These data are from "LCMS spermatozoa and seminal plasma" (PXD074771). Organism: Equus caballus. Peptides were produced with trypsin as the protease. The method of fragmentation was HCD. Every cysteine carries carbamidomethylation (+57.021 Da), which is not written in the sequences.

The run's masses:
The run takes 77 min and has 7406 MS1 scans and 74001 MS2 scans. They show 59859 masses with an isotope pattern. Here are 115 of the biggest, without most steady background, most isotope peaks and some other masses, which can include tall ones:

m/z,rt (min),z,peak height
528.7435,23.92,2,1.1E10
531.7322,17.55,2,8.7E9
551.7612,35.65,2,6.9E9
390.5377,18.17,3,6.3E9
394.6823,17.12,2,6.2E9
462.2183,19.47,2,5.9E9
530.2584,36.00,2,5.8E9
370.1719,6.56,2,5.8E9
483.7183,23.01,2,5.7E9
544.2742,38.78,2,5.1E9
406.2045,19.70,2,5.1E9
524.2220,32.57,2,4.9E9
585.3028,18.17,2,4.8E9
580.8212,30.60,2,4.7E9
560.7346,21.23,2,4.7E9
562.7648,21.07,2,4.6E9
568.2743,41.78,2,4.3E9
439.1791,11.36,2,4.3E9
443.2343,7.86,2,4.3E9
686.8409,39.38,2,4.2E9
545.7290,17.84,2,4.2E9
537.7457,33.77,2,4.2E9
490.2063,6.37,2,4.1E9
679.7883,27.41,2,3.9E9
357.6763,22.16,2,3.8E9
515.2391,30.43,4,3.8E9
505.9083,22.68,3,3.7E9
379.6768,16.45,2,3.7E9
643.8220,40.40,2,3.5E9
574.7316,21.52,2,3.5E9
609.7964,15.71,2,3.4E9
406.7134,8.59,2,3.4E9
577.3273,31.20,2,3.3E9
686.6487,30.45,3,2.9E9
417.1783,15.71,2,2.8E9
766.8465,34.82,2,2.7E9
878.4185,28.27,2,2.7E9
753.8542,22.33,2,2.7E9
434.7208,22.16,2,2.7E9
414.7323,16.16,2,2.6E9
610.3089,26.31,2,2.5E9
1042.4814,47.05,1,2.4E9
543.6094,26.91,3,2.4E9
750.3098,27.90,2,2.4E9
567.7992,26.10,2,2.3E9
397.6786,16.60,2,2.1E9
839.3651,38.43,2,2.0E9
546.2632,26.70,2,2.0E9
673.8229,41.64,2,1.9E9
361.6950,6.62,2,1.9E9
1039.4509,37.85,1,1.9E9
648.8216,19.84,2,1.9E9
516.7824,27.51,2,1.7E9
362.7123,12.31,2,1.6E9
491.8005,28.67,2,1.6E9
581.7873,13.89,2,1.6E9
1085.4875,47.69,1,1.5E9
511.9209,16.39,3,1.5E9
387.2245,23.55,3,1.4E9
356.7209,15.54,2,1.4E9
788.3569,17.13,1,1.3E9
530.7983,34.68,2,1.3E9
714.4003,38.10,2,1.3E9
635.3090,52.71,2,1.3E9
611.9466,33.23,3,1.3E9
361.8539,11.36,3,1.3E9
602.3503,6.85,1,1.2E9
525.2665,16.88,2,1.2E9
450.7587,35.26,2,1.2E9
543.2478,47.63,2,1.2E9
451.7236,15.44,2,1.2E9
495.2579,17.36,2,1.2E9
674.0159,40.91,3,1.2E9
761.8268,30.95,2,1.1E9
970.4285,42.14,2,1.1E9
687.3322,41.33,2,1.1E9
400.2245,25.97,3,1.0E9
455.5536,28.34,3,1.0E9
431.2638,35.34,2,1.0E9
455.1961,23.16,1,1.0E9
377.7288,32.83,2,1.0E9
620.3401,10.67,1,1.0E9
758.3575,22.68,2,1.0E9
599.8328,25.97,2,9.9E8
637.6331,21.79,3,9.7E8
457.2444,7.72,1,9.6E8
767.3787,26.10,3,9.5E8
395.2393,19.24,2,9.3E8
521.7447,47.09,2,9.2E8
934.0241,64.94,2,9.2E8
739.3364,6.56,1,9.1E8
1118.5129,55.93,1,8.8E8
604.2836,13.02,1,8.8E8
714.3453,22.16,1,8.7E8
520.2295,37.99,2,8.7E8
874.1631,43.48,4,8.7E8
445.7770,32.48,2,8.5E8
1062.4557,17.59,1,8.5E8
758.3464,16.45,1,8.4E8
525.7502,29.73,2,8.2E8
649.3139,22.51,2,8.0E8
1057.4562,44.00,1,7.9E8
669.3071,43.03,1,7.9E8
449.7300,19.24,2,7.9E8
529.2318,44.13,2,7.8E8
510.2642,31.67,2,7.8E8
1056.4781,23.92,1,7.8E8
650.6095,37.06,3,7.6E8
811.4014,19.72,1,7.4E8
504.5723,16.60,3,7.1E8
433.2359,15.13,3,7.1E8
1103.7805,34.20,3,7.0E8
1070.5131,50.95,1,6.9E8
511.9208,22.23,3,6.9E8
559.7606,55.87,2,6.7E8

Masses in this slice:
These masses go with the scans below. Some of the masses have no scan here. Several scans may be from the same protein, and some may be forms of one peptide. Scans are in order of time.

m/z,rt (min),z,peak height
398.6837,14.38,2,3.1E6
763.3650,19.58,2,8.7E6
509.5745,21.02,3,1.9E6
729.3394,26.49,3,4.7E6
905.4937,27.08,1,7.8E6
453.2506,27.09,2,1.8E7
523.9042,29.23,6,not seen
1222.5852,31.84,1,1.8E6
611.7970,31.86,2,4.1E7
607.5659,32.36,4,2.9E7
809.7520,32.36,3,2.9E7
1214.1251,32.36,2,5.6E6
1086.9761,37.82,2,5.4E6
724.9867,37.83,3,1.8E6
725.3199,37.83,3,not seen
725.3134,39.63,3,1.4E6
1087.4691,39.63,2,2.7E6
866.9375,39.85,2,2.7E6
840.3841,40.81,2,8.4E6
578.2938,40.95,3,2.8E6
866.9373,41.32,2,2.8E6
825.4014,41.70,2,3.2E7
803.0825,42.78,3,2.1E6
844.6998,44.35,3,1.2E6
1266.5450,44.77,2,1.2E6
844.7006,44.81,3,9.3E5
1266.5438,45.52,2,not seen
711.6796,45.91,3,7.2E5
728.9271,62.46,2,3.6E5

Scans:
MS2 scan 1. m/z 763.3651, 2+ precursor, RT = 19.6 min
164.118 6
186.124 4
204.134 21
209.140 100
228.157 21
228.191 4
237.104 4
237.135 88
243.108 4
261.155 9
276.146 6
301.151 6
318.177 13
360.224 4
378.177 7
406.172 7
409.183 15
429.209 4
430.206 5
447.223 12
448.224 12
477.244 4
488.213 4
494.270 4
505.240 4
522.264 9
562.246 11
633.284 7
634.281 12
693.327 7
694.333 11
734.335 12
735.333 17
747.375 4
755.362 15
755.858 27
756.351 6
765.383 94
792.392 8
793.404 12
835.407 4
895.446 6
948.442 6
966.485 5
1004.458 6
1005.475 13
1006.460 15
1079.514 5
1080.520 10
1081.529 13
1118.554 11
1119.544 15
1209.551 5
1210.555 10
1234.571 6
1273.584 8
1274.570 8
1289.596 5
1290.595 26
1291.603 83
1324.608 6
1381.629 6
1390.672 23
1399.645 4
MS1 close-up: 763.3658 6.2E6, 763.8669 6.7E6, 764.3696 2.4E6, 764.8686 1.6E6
Matched peaks:
y2	204.134
y3	318.177
y4	447.223
y5	562.246
y6	633.284
y7	734.335
y10	1004.458
y13	1289.596
b2	237.135
b4	409.183
b5	522.264
b7	693.327
b8	792.392
b11	1079.514
y2-18	186.124
y3-17	301.151
y4-18	429.209
b3-18	276.146
a2	209.140
a5	494.270
Candidate sequences:
1) HVGDLGNVTADENGK [confident]

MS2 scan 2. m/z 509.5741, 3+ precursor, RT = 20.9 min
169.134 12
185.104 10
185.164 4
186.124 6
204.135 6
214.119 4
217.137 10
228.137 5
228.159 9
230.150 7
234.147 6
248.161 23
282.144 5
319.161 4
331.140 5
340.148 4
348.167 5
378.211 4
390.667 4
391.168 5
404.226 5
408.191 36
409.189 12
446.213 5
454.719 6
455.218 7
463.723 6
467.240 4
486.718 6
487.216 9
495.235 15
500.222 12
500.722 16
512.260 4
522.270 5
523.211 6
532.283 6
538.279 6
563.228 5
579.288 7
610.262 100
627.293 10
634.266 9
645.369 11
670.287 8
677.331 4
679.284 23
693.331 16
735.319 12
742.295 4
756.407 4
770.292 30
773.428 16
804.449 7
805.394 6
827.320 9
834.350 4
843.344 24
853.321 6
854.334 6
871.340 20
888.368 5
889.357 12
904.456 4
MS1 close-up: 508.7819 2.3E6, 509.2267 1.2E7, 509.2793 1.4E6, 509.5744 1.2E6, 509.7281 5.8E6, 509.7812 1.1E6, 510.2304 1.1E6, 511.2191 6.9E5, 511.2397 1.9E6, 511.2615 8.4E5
Compared with scan 1, this peptide measures about 0.98 Da heavier. The peaks in common include that scan's b4, b5, b7 and y2. Shifted by that mass: that scan's y3 to 319.161, y5 to 563.228, y6 to 634.266, y7 to 735.319.
Matched peaks:
y2	204.135
y3	319.161
y5	563.228
y6	634.266
y7	735.319
b4	409.189
b5	522.270
b6	579.288
b7	693.331
y2-18	186.124
b4-18	391.168
Candidate sequences:
1) HVGDLGNVTADEN[Deamidated]GK [probable]

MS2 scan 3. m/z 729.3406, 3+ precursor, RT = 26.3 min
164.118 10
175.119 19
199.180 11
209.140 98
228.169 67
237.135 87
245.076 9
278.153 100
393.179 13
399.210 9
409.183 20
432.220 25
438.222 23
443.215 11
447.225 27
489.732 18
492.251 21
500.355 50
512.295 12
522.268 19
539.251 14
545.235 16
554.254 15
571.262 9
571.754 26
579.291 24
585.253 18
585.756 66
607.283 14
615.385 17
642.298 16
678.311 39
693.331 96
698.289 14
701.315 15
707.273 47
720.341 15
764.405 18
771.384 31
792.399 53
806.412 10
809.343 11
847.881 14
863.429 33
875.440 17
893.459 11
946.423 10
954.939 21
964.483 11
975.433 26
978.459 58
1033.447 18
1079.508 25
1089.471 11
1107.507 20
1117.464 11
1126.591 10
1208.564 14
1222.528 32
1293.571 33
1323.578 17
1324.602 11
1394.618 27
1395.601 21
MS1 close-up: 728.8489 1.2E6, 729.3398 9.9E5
Against scan 2, this peptide measures about 659.30 Da heavier. The peaks in common include that scan's b4, b5, b6 and b7. Shifted by that mass: scan 2's y2 to 863.429 (y8 here), y3 to 978.459 (y9 here), y5 to 1222.528 (y11 here), y6 to 1293.571 (y12 here), y7 to 1394.618 (y13 here).
Matched peaks:
y2	278.153
y3	393.179
y4	492.251
y5	607.283
y6	678.311
y7	806.412
y8	863.429
y8^2	432.220
y9	978.459
y9^2	489.732
y10	1107.507
y10^2	554.254
y11	1222.528
y12	1293.571
y13	1394.618
y19^2	975.433
b2	237.135
b4	409.183
b5	522.268
b6	579.291
b7	693.331
b8	792.399
b9	893.459
b9^2	447.225
b10	964.483
b11	1079.508
b12	1208.564
b13	1323.578
b17^2	847.881
b19^2	954.939
y10-18	1089.471
b9-18	875.440
b9-18^2	438.222
b19-17^2	946.423
a2	209.140
a8	764.405
internal-DE	245.076
Candidate sequences:
1) HVGDLGNVTADEN[Deamidated]GKADVDMK [confident]

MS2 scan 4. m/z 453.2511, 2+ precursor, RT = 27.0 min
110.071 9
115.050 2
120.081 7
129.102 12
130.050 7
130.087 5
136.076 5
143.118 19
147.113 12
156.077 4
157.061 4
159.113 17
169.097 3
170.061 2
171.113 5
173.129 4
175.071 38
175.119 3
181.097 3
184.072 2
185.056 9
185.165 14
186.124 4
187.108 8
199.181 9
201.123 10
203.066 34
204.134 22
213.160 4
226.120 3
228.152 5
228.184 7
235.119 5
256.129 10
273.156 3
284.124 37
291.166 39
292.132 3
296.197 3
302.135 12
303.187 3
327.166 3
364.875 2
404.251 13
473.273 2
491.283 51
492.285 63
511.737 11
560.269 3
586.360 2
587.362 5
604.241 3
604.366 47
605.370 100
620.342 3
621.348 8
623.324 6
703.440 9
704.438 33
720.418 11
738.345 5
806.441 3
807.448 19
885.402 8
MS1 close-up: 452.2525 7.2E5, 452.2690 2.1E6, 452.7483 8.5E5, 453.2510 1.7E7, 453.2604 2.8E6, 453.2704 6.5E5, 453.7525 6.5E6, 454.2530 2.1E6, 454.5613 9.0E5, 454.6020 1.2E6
Matched peaks:
y1	147.113
y2	204.134
y3	291.166
y4	404.251
y5	491.283
y6	604.366
y7	703.440
b2	203.066
b3	302.135
y1-18	129.102
y1-17	130.087
y2-18	186.124
y2-17	187.108
y3-18	273.156
y5-18	473.273
y6-18	586.360
b2-18	185.056
b3-18	284.124
a2	175.071
internal-IS-28	173.129
internal-VI-28	185.165
internal-IS	201.123
internal-VI	213.160
Candidate sequences:
1) DSVISLSGK [confident]

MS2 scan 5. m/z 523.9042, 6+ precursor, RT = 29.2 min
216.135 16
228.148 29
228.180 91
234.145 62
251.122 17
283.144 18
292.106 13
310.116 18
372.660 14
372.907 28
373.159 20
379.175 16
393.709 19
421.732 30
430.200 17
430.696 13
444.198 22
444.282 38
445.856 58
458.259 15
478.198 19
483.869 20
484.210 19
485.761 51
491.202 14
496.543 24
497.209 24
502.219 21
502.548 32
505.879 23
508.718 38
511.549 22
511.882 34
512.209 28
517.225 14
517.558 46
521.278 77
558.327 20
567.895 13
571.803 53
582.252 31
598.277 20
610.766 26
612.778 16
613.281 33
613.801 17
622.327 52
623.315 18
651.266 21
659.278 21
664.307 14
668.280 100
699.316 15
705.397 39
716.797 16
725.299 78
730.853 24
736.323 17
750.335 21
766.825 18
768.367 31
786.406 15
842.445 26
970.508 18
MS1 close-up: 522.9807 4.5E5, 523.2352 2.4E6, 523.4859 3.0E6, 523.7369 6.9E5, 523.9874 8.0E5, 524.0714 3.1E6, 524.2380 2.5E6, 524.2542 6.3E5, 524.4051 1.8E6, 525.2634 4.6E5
Matched peaks:
y2	234.145
y4	444.282
y5	558.327
y6	705.397
y7	842.445
y7^2	421.732
y9	970.508
y9^2	485.761
y10^2	521.278
y11^2	571.803
y12^2	622.327
y14^2	730.853
b3	310.116
b6	651.266
b7	750.335
b8^2	444.198
b9^2	508.718
b10^2	582.252
b11^2	610.766
b12^2	668.280
b12^3	445.856
b13^2	725.299
b13^3	483.869
b14^3	517.558
y2-18	216.135
b3-18	292.106
b12-18^2	659.278
b13-17^2	716.797
b14-18^2	766.825
Candidate sequences:
1) GDHGFHVHEFGDNTQGCTTAGAHFNPLSK [confident]

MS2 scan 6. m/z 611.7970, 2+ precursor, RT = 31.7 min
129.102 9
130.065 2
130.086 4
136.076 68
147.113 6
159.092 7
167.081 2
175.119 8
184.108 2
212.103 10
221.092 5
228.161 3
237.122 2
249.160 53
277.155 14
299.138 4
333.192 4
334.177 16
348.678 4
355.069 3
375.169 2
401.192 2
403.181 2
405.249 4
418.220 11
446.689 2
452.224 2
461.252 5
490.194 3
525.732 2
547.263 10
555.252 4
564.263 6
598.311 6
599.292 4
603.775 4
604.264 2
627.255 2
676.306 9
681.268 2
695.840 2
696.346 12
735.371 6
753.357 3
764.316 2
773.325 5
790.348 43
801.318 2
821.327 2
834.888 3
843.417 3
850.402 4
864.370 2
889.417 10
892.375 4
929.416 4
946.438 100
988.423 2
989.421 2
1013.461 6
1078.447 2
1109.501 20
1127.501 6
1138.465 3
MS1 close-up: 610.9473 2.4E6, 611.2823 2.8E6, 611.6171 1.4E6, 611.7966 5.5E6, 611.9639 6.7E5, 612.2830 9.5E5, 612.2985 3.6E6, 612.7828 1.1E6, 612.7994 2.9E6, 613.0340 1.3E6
Matched peaks:
y1	175.119
y3	418.220
y4	547.263
y5	676.306
y6	790.348
y7	889.417
y8	946.438
y9	1109.501
y9^2	555.252
b2	277.155
b3	334.177
y3-17	401.192
y6-17	773.325
y8-17	929.416
a2	249.160
internal-YG	221.092
imm. Y	136.076
imm. W	159.092
Candidate sequences:
1) LYGVNEEGWR [confident]

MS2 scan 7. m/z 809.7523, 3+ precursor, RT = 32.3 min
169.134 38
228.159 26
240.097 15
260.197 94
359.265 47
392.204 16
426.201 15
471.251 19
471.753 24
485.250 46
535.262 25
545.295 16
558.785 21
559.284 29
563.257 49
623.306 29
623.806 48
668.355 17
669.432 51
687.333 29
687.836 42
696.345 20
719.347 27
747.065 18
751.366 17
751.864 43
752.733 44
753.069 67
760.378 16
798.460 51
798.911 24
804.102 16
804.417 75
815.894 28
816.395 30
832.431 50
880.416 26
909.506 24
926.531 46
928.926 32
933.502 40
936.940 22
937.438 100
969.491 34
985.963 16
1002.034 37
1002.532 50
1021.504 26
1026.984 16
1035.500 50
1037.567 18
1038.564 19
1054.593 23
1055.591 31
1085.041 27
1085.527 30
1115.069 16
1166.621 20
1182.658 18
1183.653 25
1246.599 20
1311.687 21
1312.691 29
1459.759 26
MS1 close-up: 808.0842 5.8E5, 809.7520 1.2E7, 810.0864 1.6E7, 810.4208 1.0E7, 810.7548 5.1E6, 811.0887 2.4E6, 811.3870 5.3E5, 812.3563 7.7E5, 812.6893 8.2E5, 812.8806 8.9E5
Matched peaks:
y2	260.197
y3	359.265
y7	669.432
y9	926.531
y10	1054.593
y11	1182.658
y12	1311.687
b5	426.201
b6	563.257
b8	719.347
b9	832.431
b10	969.491
b10^2	485.250
b11^2	558.785
b12^2	623.306
b13^2	687.333
b14^2	751.366
b18^2	936.940
y9-17	909.506
y10-17	1037.567
a6	535.262
b11^2+i	559.284
b13^2+i	687.836
y10-17+i	1038.564
y11+i	1183.653
y12+i	1312.691
Candidate sequences:
1) GDGPVHGVIHFEQQQEGGPVVLK [confident]

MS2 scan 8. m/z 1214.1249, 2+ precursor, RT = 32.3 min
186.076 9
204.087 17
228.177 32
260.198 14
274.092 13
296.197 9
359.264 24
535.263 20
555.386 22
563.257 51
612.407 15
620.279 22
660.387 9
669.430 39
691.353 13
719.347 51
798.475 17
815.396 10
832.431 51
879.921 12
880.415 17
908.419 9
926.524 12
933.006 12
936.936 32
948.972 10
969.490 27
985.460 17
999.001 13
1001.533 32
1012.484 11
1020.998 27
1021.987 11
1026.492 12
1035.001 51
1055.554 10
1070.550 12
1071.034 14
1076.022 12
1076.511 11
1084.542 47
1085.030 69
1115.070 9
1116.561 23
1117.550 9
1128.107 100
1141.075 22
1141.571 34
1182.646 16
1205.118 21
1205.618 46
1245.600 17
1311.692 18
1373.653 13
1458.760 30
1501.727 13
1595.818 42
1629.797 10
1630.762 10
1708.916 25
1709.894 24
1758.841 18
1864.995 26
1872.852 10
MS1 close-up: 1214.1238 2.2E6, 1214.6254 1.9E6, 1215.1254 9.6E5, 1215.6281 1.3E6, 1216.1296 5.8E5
Same neutral mass as scan 7, at another charge and at about the same time. The peaks in common include that scan's b10, b18^2, y2, y3, y7, y9, y11 and y12.
Matched peaks:
y2	260.198
y3	359.264
y5	555.386
y6	612.407
y7	669.430
y8	798.475
y9	926.524
y11	1182.646
y12	1311.692
y13	1458.760
y14	1595.818
y15	1708.916
y17	1864.995
y17^2	933.006
y18^2	1001.533
y21^2	1128.107
b6	563.257
b7	620.279
b8	719.347
b9	832.431
b10	969.490
b11	1116.561
b12	1245.600
b13	1373.653
b14	1501.727
b15	1629.797
b15^2	815.396
b16	1758.841
b16^2	879.921
b17^2	908.419
b18	1872.852
b18^2	936.936
b19^2	985.460
b20^2	1035.001
b21^2	1084.542
b22^2	1141.075
b20-17^2	1026.492
b21-17^2	1076.022
a6	535.263
a8	691.353
prec-18^2	1205.118
prec-17^2	1205.618
internal-PVV	296.197
b22^2+i	1141.571
Candidate sequences:
1) GDGPVHGVIHFEQQQEGGPVVLK [confident]

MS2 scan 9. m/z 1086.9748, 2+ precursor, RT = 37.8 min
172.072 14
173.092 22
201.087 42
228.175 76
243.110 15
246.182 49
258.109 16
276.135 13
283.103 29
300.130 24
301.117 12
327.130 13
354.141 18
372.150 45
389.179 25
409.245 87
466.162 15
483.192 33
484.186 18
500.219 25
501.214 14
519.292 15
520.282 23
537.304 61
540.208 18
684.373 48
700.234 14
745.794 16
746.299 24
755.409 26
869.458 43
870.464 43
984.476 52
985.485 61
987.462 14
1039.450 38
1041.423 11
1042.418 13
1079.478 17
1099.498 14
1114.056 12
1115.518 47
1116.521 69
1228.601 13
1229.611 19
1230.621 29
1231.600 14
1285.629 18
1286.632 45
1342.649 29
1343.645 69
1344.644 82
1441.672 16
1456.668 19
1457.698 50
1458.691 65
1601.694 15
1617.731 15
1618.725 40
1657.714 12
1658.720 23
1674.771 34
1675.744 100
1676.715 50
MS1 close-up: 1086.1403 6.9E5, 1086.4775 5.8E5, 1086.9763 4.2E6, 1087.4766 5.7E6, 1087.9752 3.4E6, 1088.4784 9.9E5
Matched peaks:
y2	246.182
y3	409.245
y4	537.304
y5	684.373
y6	755.409
y7	869.458
y8	984.476
y9	1115.518
y10	1228.601
y11	1285.629
y12	1342.649
b2	201.087
b3	258.109
b4	372.150
y4-18	519.292
y4-17	520.282
b4-18	354.141
b5-17	483.192
b6-17	540.208
b7-17	700.234
a2	173.092
internal-EGN-18	283.103
internal-GNQ	300.130
internal-EGN	301.117
y7+i	870.464
y8+i	985.485
y10+i	1229.611
y10+2i	1230.621
Candidate sequences:
1) AEGNQGCNGGLMDNAFQYVK [confident]

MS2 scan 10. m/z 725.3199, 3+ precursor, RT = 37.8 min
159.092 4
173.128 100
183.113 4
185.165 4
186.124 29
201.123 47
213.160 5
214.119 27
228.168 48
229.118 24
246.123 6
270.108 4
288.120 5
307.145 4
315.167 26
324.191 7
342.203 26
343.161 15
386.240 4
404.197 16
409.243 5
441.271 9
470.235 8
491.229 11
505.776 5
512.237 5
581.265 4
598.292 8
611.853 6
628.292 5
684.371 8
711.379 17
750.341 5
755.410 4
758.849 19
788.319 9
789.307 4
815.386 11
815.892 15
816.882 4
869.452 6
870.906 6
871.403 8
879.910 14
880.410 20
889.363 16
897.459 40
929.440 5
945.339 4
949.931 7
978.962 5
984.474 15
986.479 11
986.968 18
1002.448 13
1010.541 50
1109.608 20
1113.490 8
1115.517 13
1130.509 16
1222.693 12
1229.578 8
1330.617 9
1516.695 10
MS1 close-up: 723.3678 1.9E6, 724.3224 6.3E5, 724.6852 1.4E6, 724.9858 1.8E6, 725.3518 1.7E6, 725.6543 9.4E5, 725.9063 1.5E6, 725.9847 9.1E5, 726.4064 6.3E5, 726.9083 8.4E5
Matched peaks:
y3	409.243
y5	684.371
y6	755.410
y7	869.452
y8	984.474
y9	1115.517
b10	945.339
y2-18	228.168
Candidate sequences:
1) AEGNQGCNGGLMDNAFQYVK picked at isotope +1 [probable]

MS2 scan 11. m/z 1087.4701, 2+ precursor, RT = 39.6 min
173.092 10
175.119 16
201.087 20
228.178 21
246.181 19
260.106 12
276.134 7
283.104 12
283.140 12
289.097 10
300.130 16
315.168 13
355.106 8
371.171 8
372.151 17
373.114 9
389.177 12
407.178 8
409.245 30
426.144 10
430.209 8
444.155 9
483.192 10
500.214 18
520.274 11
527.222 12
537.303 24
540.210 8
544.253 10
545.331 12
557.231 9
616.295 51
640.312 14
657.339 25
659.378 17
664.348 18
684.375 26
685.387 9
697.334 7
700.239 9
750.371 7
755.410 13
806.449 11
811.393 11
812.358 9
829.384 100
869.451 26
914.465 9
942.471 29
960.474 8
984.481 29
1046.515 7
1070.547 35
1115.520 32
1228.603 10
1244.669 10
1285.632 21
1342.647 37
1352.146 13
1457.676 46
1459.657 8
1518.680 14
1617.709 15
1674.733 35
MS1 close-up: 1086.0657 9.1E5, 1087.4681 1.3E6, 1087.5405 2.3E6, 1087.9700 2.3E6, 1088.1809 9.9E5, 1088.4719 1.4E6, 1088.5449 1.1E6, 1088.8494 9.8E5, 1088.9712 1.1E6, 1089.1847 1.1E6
Compared with scan 9, the neutral mass is about 0.99 Da heavier. Recurring here: scan 9's y5, y6, y7, y8, y9, y10, y11 and y12.
Matched peaks:
y2	246.181
y3	409.245
y4	537.303
y5	684.375
y6	755.410
y7	869.451
y8	984.481
y9	1115.520
y10	1228.603
y11	1285.632
y12	1342.647
y13	1457.676
y14	1617.709
y15	1674.733
b2	201.087
b4	372.151
b5	500.214
b6	557.231
y4-17	520.274
b6-17	540.210
b7-17	700.239
a2	173.092
internal-FQ	276.134
internal-GNQ	300.130
Candidate sequences:
1) AEGNQGCN[Deamidated]GGLMDNAFQYVK [confident]

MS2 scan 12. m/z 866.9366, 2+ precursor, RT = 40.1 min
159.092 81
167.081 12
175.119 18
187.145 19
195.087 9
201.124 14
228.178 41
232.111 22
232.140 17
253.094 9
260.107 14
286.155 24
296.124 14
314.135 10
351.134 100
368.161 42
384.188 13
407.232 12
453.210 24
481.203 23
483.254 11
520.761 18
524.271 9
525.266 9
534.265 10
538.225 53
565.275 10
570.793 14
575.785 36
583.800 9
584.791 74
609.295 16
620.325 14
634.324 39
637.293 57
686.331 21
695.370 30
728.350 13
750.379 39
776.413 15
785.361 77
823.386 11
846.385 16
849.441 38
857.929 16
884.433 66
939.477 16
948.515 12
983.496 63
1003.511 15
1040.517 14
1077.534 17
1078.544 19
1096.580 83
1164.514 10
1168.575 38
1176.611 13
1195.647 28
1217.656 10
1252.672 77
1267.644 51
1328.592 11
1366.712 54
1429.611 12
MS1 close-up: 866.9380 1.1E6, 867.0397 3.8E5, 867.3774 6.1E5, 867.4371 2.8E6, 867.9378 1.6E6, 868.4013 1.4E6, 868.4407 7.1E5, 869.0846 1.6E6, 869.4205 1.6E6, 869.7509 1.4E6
Matched peaks:
y1	175.119
y2	232.140
y5	565.275
y7	785.361
y8	884.433
y9	983.496
y10	1096.580
y11	1195.647
y12	1252.672
y13^2	695.370
b4	481.203
b5	538.225
b6	637.293
b7	750.379
b8	849.441
b9	948.515
a2	201.124
a4	453.210
prec-18^2	857.929
internal-HG	195.087
internal-DH	253.094
internal-YGF	368.161
Candidate sequences:
1) DLDHGVLVVGYGFEGR [confident]

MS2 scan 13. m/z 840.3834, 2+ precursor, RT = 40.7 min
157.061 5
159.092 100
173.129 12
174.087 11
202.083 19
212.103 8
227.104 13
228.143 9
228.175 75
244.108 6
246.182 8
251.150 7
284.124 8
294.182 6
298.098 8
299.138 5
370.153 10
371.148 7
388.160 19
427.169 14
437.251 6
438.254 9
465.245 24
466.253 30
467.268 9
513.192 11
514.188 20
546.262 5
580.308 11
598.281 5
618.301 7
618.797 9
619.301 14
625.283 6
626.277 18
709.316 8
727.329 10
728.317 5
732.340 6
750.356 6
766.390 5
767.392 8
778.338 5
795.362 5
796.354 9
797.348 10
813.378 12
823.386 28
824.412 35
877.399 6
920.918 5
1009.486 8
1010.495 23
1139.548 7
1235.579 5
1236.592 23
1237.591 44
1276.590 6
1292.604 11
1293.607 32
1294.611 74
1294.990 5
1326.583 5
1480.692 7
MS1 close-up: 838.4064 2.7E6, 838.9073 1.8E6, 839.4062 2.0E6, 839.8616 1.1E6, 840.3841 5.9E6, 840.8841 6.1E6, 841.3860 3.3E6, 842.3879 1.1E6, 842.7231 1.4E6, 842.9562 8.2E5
Matched peaks:
y2	246.182
y5	580.308
y6	766.390
y8	1009.486
y10	1235.579
y10^2	618.301
y11	1292.604
b2	202.083
b3	388.160
b3-18	370.153
b4-18	427.169
a2	174.087
internal-GPE	284.124
imm. W	159.092
y10^2+i	618.797
y10^2+2i	619.301
Candidate sequences:
1) NSWGPEWGWNGYVK [confident]

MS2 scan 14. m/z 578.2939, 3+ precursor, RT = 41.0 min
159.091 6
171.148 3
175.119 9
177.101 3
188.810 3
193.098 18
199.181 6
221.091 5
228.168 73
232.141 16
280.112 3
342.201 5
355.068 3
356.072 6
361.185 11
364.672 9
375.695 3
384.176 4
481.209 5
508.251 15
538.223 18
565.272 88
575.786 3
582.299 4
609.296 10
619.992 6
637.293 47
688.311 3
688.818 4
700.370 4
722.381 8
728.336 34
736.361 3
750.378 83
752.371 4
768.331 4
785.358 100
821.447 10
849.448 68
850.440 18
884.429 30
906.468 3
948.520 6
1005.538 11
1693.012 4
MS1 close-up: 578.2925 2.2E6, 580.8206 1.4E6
The same neutral mass as scan 12, in a different charge state. Recurring here: that scan's b7, b8, b9, y1, y2, y5, y7 and y8.
Matched peaks:
y1	175.119
y2	232.141
y3	361.185
y4	508.251
y5	565.272
y6	728.336
y6^2	364.672
y7	785.358
y8	884.429
b4	481.209
b5	538.223
b6	637.293
b7	750.378
b7^2	375.695
b8	849.448
b9	948.520
b10	1005.538
y7-17	768.331
y7-18^2	384.176
a6	609.296
a7	722.381
a8	821.447
internal-GY-28	193.098
internal-GY	221.091
Candidate sequences:
1) DLDHGVLVVGYGFEGR [confident]

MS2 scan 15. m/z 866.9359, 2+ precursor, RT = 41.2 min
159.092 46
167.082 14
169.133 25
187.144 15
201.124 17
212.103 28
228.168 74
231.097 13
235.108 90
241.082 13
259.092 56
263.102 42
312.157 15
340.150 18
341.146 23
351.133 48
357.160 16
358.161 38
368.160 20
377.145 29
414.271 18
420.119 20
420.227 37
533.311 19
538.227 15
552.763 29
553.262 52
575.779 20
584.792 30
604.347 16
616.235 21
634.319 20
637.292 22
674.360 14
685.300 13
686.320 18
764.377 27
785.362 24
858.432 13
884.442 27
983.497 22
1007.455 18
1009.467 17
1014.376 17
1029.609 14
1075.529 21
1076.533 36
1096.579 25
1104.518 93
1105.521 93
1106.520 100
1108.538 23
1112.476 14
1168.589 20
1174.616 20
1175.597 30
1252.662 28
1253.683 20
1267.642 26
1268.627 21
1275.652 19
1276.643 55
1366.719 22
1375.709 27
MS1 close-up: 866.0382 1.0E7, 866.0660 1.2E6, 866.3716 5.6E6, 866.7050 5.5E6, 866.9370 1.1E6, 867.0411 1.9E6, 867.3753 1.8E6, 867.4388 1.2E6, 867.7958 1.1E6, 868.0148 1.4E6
The same precursor as scan 12. Shared peaks include that scan's b5, b6, y7, y8, y9, y10 and y12.
Matched peaks:
y7	785.362
y8	884.442
y9	983.497
y10	1096.579
y12	1252.662
b5	538.227
b6	637.292
b11	1168.589
b11^2	584.792
a2	201.124
prec-17^2	858.432
Candidate sequences:
1) DLDHGVLVVGYGFEGR [probable]

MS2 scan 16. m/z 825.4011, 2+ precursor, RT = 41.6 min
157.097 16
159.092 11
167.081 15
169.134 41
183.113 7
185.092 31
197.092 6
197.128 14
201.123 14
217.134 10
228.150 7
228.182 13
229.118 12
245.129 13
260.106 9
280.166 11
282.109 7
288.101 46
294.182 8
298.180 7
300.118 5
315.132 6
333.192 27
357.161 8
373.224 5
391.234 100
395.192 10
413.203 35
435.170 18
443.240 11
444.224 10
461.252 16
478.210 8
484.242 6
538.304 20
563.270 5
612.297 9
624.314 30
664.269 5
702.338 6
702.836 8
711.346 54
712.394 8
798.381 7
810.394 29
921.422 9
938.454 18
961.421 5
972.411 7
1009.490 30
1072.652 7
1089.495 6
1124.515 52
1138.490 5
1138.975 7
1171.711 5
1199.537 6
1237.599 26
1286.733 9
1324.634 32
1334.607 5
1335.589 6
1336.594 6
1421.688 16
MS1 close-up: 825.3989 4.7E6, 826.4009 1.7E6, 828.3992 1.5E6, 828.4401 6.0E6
Matched peaks:
y2	333.192
y3	461.252
y4	624.314
y5	810.394
y6	938.454
y7	1009.490
y8	1124.515
y9	1237.599
y10	1324.634
y11	1421.688
y11^2	711.346
b2	229.118
b4	413.203
y3-18	443.240
y3-17	444.224
y6-17	921.422
y11-18^2	702.338
y11-17^2	702.836
b4-18	395.192
a2	201.123
internal-PS-28	157.097
internal-PS-18	167.081
internal-PS	185.092
internal-DPS-18	282.109
internal-DPS	300.118
internal-DAQ	315.132
internal-QWY	478.210
internal-PSLDA	484.242
internal-PSLDAQ	612.297
imm. W	159.092
Candidate sequences:
1) LDPSLDAQWYQWK [confident]

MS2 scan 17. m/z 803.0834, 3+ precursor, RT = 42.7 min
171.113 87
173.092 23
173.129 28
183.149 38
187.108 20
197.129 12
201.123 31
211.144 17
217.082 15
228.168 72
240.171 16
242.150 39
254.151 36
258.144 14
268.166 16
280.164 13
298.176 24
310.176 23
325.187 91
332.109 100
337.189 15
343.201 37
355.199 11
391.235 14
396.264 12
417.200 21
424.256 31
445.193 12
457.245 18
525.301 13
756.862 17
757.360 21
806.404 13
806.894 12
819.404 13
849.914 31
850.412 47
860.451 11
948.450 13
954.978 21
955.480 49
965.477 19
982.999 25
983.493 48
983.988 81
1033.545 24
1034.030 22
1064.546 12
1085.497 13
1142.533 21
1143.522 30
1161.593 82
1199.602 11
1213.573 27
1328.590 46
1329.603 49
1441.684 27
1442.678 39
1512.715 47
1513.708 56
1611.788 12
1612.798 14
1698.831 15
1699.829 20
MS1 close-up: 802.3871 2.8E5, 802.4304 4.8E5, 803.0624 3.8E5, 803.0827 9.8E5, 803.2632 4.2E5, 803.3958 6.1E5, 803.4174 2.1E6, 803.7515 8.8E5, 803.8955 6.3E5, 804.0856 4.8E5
Matched peaks:
y2	310.176
y3	457.245
y6	819.404
y7	948.450
y8	1085.497
y9	1142.533
y10	1213.573
y11	1328.590
y12	1441.684
y13	1512.715
y13^2	756.862
y14	1611.788
y14^2	806.404
y15	1698.831
y15^2	849.914
y17^2	954.978
y18^2	983.493
b2	171.113
b3	242.150
b4	343.201
b4-18	325.187
b5-18	424.256
internal-VGP	254.151
internal-TVG	258.144
internal-GPI	268.166
internal-PIS-18	280.164
internal-PIS	298.176
internal-TVGP	355.199
y13^2+i	757.360
y15^2+i	850.412
y18^2+i	983.988
y11+i	1329.603
y12+i	1442.678
y13+i	1513.708
y14+i	1612.798
y15+i	1699.829
Candidate sequences:
1) AVATVGPISVAIDAGHESFQFYK [confident]

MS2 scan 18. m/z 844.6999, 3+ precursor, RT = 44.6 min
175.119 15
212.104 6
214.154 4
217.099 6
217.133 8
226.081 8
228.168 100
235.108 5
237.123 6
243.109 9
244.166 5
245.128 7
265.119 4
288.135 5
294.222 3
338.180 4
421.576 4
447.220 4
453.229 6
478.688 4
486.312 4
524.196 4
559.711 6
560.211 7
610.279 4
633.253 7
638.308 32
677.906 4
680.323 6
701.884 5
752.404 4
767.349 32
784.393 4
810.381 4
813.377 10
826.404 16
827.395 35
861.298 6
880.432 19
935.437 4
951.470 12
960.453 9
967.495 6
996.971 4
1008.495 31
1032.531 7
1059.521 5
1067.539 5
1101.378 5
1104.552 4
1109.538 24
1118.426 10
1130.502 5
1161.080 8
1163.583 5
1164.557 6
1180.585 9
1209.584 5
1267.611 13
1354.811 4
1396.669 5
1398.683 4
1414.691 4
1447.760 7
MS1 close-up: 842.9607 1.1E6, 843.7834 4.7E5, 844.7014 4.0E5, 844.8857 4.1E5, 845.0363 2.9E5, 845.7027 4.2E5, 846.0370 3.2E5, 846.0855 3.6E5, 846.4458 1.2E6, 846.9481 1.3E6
Matched peaks:
y1	175.119
y3	453.229
y5	638.308
y6	767.349
y7	880.432
y8	951.470
y9	1008.495
y10	1109.538
y11	1180.585
y12	1267.611
y13	1414.691
b2	243.109
b8	861.298
b10	1118.426
y13-18	1396.669
y15-18^2	827.395
b2-17	226.081
b10-17	1101.378
internal-FS-18	217.099
internal-FS	235.108
Candidate sequences:
1) NQGPCGSCWAFSATGALEGQMFR [confident]

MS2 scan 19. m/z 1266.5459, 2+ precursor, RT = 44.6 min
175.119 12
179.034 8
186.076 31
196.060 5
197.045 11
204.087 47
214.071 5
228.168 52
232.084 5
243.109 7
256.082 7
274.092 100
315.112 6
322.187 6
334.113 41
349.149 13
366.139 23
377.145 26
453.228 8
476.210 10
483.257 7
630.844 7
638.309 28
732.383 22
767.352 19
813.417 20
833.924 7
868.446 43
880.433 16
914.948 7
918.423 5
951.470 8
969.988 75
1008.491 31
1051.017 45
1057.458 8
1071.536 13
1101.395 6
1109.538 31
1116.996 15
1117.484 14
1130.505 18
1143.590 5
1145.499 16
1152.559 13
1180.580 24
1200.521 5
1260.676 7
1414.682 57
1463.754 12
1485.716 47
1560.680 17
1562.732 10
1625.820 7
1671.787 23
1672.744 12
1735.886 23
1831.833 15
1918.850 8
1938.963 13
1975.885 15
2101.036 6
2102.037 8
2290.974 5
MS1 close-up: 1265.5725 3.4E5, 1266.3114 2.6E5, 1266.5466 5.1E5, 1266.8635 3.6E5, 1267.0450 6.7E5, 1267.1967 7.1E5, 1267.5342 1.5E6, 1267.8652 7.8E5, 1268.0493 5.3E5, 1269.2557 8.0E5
Same neutral mass as scan 18, at another charge and at about the same time. Shared peaks include scan 18's y5, y6, y7, y8, y9, y10, y11 and y13.
Matched peaks:
y1	175.119
y2	322.187
y3	453.228
y5	638.309
y6	767.352
y7	880.433
y8	951.470
y9	1008.491
y10	1109.538
y11	1180.580
y13	1414.682
y14	1485.716
y15	1671.787
y16	1831.833
y17	1918.850
y18	1975.885
y20^2	1116.996
y21^2	1145.499
b2	243.109
y22-18^2	1200.521
b10-17	1101.395
internal-GPC	315.112
Candidate sequences:
1) NQGPCGSCWAFSATGALEGQMFR [confident]

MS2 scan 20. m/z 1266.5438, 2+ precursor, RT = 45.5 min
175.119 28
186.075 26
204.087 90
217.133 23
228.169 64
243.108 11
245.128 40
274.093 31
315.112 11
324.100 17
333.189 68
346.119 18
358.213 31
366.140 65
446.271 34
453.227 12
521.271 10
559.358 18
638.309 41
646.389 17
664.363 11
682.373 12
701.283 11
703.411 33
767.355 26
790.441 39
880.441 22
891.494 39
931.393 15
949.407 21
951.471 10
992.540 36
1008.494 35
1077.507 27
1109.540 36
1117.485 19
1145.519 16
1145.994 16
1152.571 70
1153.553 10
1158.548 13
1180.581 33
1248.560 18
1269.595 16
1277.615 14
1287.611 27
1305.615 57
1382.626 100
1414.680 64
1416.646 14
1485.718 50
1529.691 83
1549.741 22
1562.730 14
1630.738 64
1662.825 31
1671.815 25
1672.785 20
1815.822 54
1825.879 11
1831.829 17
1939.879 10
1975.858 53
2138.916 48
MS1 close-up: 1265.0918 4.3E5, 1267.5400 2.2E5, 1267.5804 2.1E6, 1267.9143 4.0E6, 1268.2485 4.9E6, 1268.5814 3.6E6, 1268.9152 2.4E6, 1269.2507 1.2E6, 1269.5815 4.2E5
The same precursor as scan 19. Recurring here: that scan's y9, y10, y11, y13, y14, y15, y16 and y18.
Matched peaks:
y1	175.119
y3	453.227
y5	638.309
y6	767.355
y7	880.441
y8	951.471
y9	1008.494
y10	1109.540
y11	1180.581
y13	1414.680
y14	1485.718
y15	1671.815
y16	1831.829
y18	1975.858
b2	243.108
internal-GPC	315.112
Candidate sequences:
1) NQGPCGSCWAFSATGALEGQMFR [confident]

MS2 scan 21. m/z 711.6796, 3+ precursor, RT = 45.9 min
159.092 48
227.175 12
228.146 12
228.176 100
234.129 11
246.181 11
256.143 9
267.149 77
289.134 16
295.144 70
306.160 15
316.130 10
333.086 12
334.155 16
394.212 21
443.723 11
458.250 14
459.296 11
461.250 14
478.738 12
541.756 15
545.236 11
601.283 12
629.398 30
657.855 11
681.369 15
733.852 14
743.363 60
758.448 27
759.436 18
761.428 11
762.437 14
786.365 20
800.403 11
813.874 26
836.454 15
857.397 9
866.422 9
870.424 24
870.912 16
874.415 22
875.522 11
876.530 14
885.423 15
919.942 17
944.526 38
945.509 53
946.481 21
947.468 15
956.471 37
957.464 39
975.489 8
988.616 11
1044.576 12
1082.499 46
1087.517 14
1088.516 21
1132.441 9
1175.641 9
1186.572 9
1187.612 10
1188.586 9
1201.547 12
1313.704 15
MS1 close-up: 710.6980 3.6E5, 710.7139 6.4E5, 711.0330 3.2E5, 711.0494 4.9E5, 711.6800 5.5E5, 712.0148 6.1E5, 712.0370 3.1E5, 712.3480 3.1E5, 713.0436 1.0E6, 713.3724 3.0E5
Matched peaks:
y3	458.250
y6	743.363
y7	874.415
y9	1082.499
y9^2	541.756
y13^2	733.852
y14^2	813.874
y15^2	870.424
y16^2	919.942
b2	295.144
b3	394.212
b10	1188.586
a2	267.149
internal-CGD	333.086
imm. W	159.092
Candidate sequences:
1) FFVLCGDLVHAMPGMPWR [confident]

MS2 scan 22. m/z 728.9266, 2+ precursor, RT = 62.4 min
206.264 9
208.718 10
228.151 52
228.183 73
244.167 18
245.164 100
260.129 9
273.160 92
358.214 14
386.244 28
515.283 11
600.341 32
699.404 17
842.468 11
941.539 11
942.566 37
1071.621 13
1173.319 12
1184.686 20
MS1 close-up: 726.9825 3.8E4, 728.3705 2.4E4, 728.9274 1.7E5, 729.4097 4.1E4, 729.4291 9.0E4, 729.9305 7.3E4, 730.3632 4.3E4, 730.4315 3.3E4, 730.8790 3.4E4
Matched peaks:
y2	244.167
y8	942.566
y9	1071.621
y10	1184.686
b2	273.160
b3	386.244
b4	515.283
a2	245.164
internal-PLF	358.214
internal-PLFLE	600.341
internal-PLFLEV	699.404
Candidate sequences:
1) [Delta:H(2)C(2)]-VFLEPLFLEVPK [unlikely]

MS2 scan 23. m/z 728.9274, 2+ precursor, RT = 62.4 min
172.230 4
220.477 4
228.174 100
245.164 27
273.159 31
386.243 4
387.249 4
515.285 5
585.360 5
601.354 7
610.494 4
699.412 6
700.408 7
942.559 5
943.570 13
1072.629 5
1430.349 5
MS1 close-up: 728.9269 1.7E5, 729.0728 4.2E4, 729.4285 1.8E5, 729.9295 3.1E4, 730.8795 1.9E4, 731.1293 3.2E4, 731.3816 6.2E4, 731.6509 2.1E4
Matched peaks:
y5	585.360
y8	942.559
b2	273.159
b3	386.243
b4	515.285
a2	245.164
Candidate sequences:
1) [Delta:H(2)C(2)]-VFLEPLFLEVPK [possible]

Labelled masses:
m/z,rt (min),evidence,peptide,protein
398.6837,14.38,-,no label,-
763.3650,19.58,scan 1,HVGDLGNVTADENGK,SOD1
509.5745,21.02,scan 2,HVGDLGNVTADEN[Deamidated]GK,SOD1
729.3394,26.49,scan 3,HVGDLGNVTADEN[Deamidated]GKADVDMK,SOD1
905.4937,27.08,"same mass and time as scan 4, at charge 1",DSVISLSGK,SOD1
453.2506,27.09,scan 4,DSVISLSGK,SOD1
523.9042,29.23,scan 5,GDHGFHVHEFGDNTQGCTTAGAHFNPLSK,SOD1
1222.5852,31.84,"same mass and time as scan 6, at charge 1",LYGVNEEGWR,CTSV
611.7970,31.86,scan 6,LYGVNEEGWR,CTSV
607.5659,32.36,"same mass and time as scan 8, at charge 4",GDGPVHGVIHFEQQQEGGPVVLK,SOD1
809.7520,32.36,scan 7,GDGPVHGVIHFEQQQEGGPVVLK,SOD1
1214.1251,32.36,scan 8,GDGPVHGVIHFEQQQEGGPVVLK,SOD1
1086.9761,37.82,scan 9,AEGNQGCNGGLMDNAFQYVK,CTSV
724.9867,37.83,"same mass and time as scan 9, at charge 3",AEGNQGCNGGLMDNAFQYVK,CTSV
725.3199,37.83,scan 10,AEGNQGCNGGLMDNAFQYVK picked at isotope +1,CTSV
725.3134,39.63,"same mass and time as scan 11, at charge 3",AEGNQGCN[Deamidated]GGLMDNAFQYVK,CTSV
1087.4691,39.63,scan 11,AEGNQGCN[Deamidated]GGLMDNAFQYVK,CTSV
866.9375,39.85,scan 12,DLDHGVLVVGYGFEGR,CTSV
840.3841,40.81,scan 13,NSWGPEWGWNGYVK,CTSV
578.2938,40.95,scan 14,DLDHGVLVVGYGFEGR,CTSV
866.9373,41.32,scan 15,DLDHGVLVVGYGFEGR,CTSV
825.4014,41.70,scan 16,LDPSLDAQWYQWK,CTSV
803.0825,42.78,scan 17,AVATVGPISVAIDAGHESFQFYK,CTSV
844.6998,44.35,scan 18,NQGPCGSCWAFSATGALEGQMFR,CTSV
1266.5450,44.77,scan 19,NQGPCGSCWAFSATGALEGQMFR,CTSV
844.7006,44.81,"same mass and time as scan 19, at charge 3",NQGPCGSCWAFSATGALEGQMFR,CTSV
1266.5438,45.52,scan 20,NQGPCGSCWAFSATGALEGQMFR,CTSV
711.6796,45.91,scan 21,FFVLCGDLVHAMPGMPWR,a variant or close relative of CPPED1
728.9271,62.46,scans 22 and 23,[Delta:H(2)C(2)]-VFLEPLFLEVPK (only a guess),"CTSV, if the peptide is right"

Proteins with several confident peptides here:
- Scans 1, 2, 3, 4, 5, 7 and 8: 5 peptides of Superoxide dismutase [Cu-Zn] (SOD1, P00443). These scans cover residues 11-33, 42-70 and 81-110 of its 154 residues.
- Scans 6, 9, 10, 11, 12, 13, 14, 15, 16, 17, 18, 19 and 20: 7 peptides of Cathepsin V (CTSV, F7BPX8). These scans cover residues 21-33, 39-48, 131-153, 172-191, 239-261, 274-289 and 301-314 of its 334 residues. Scans 22 and 23 may belong here too.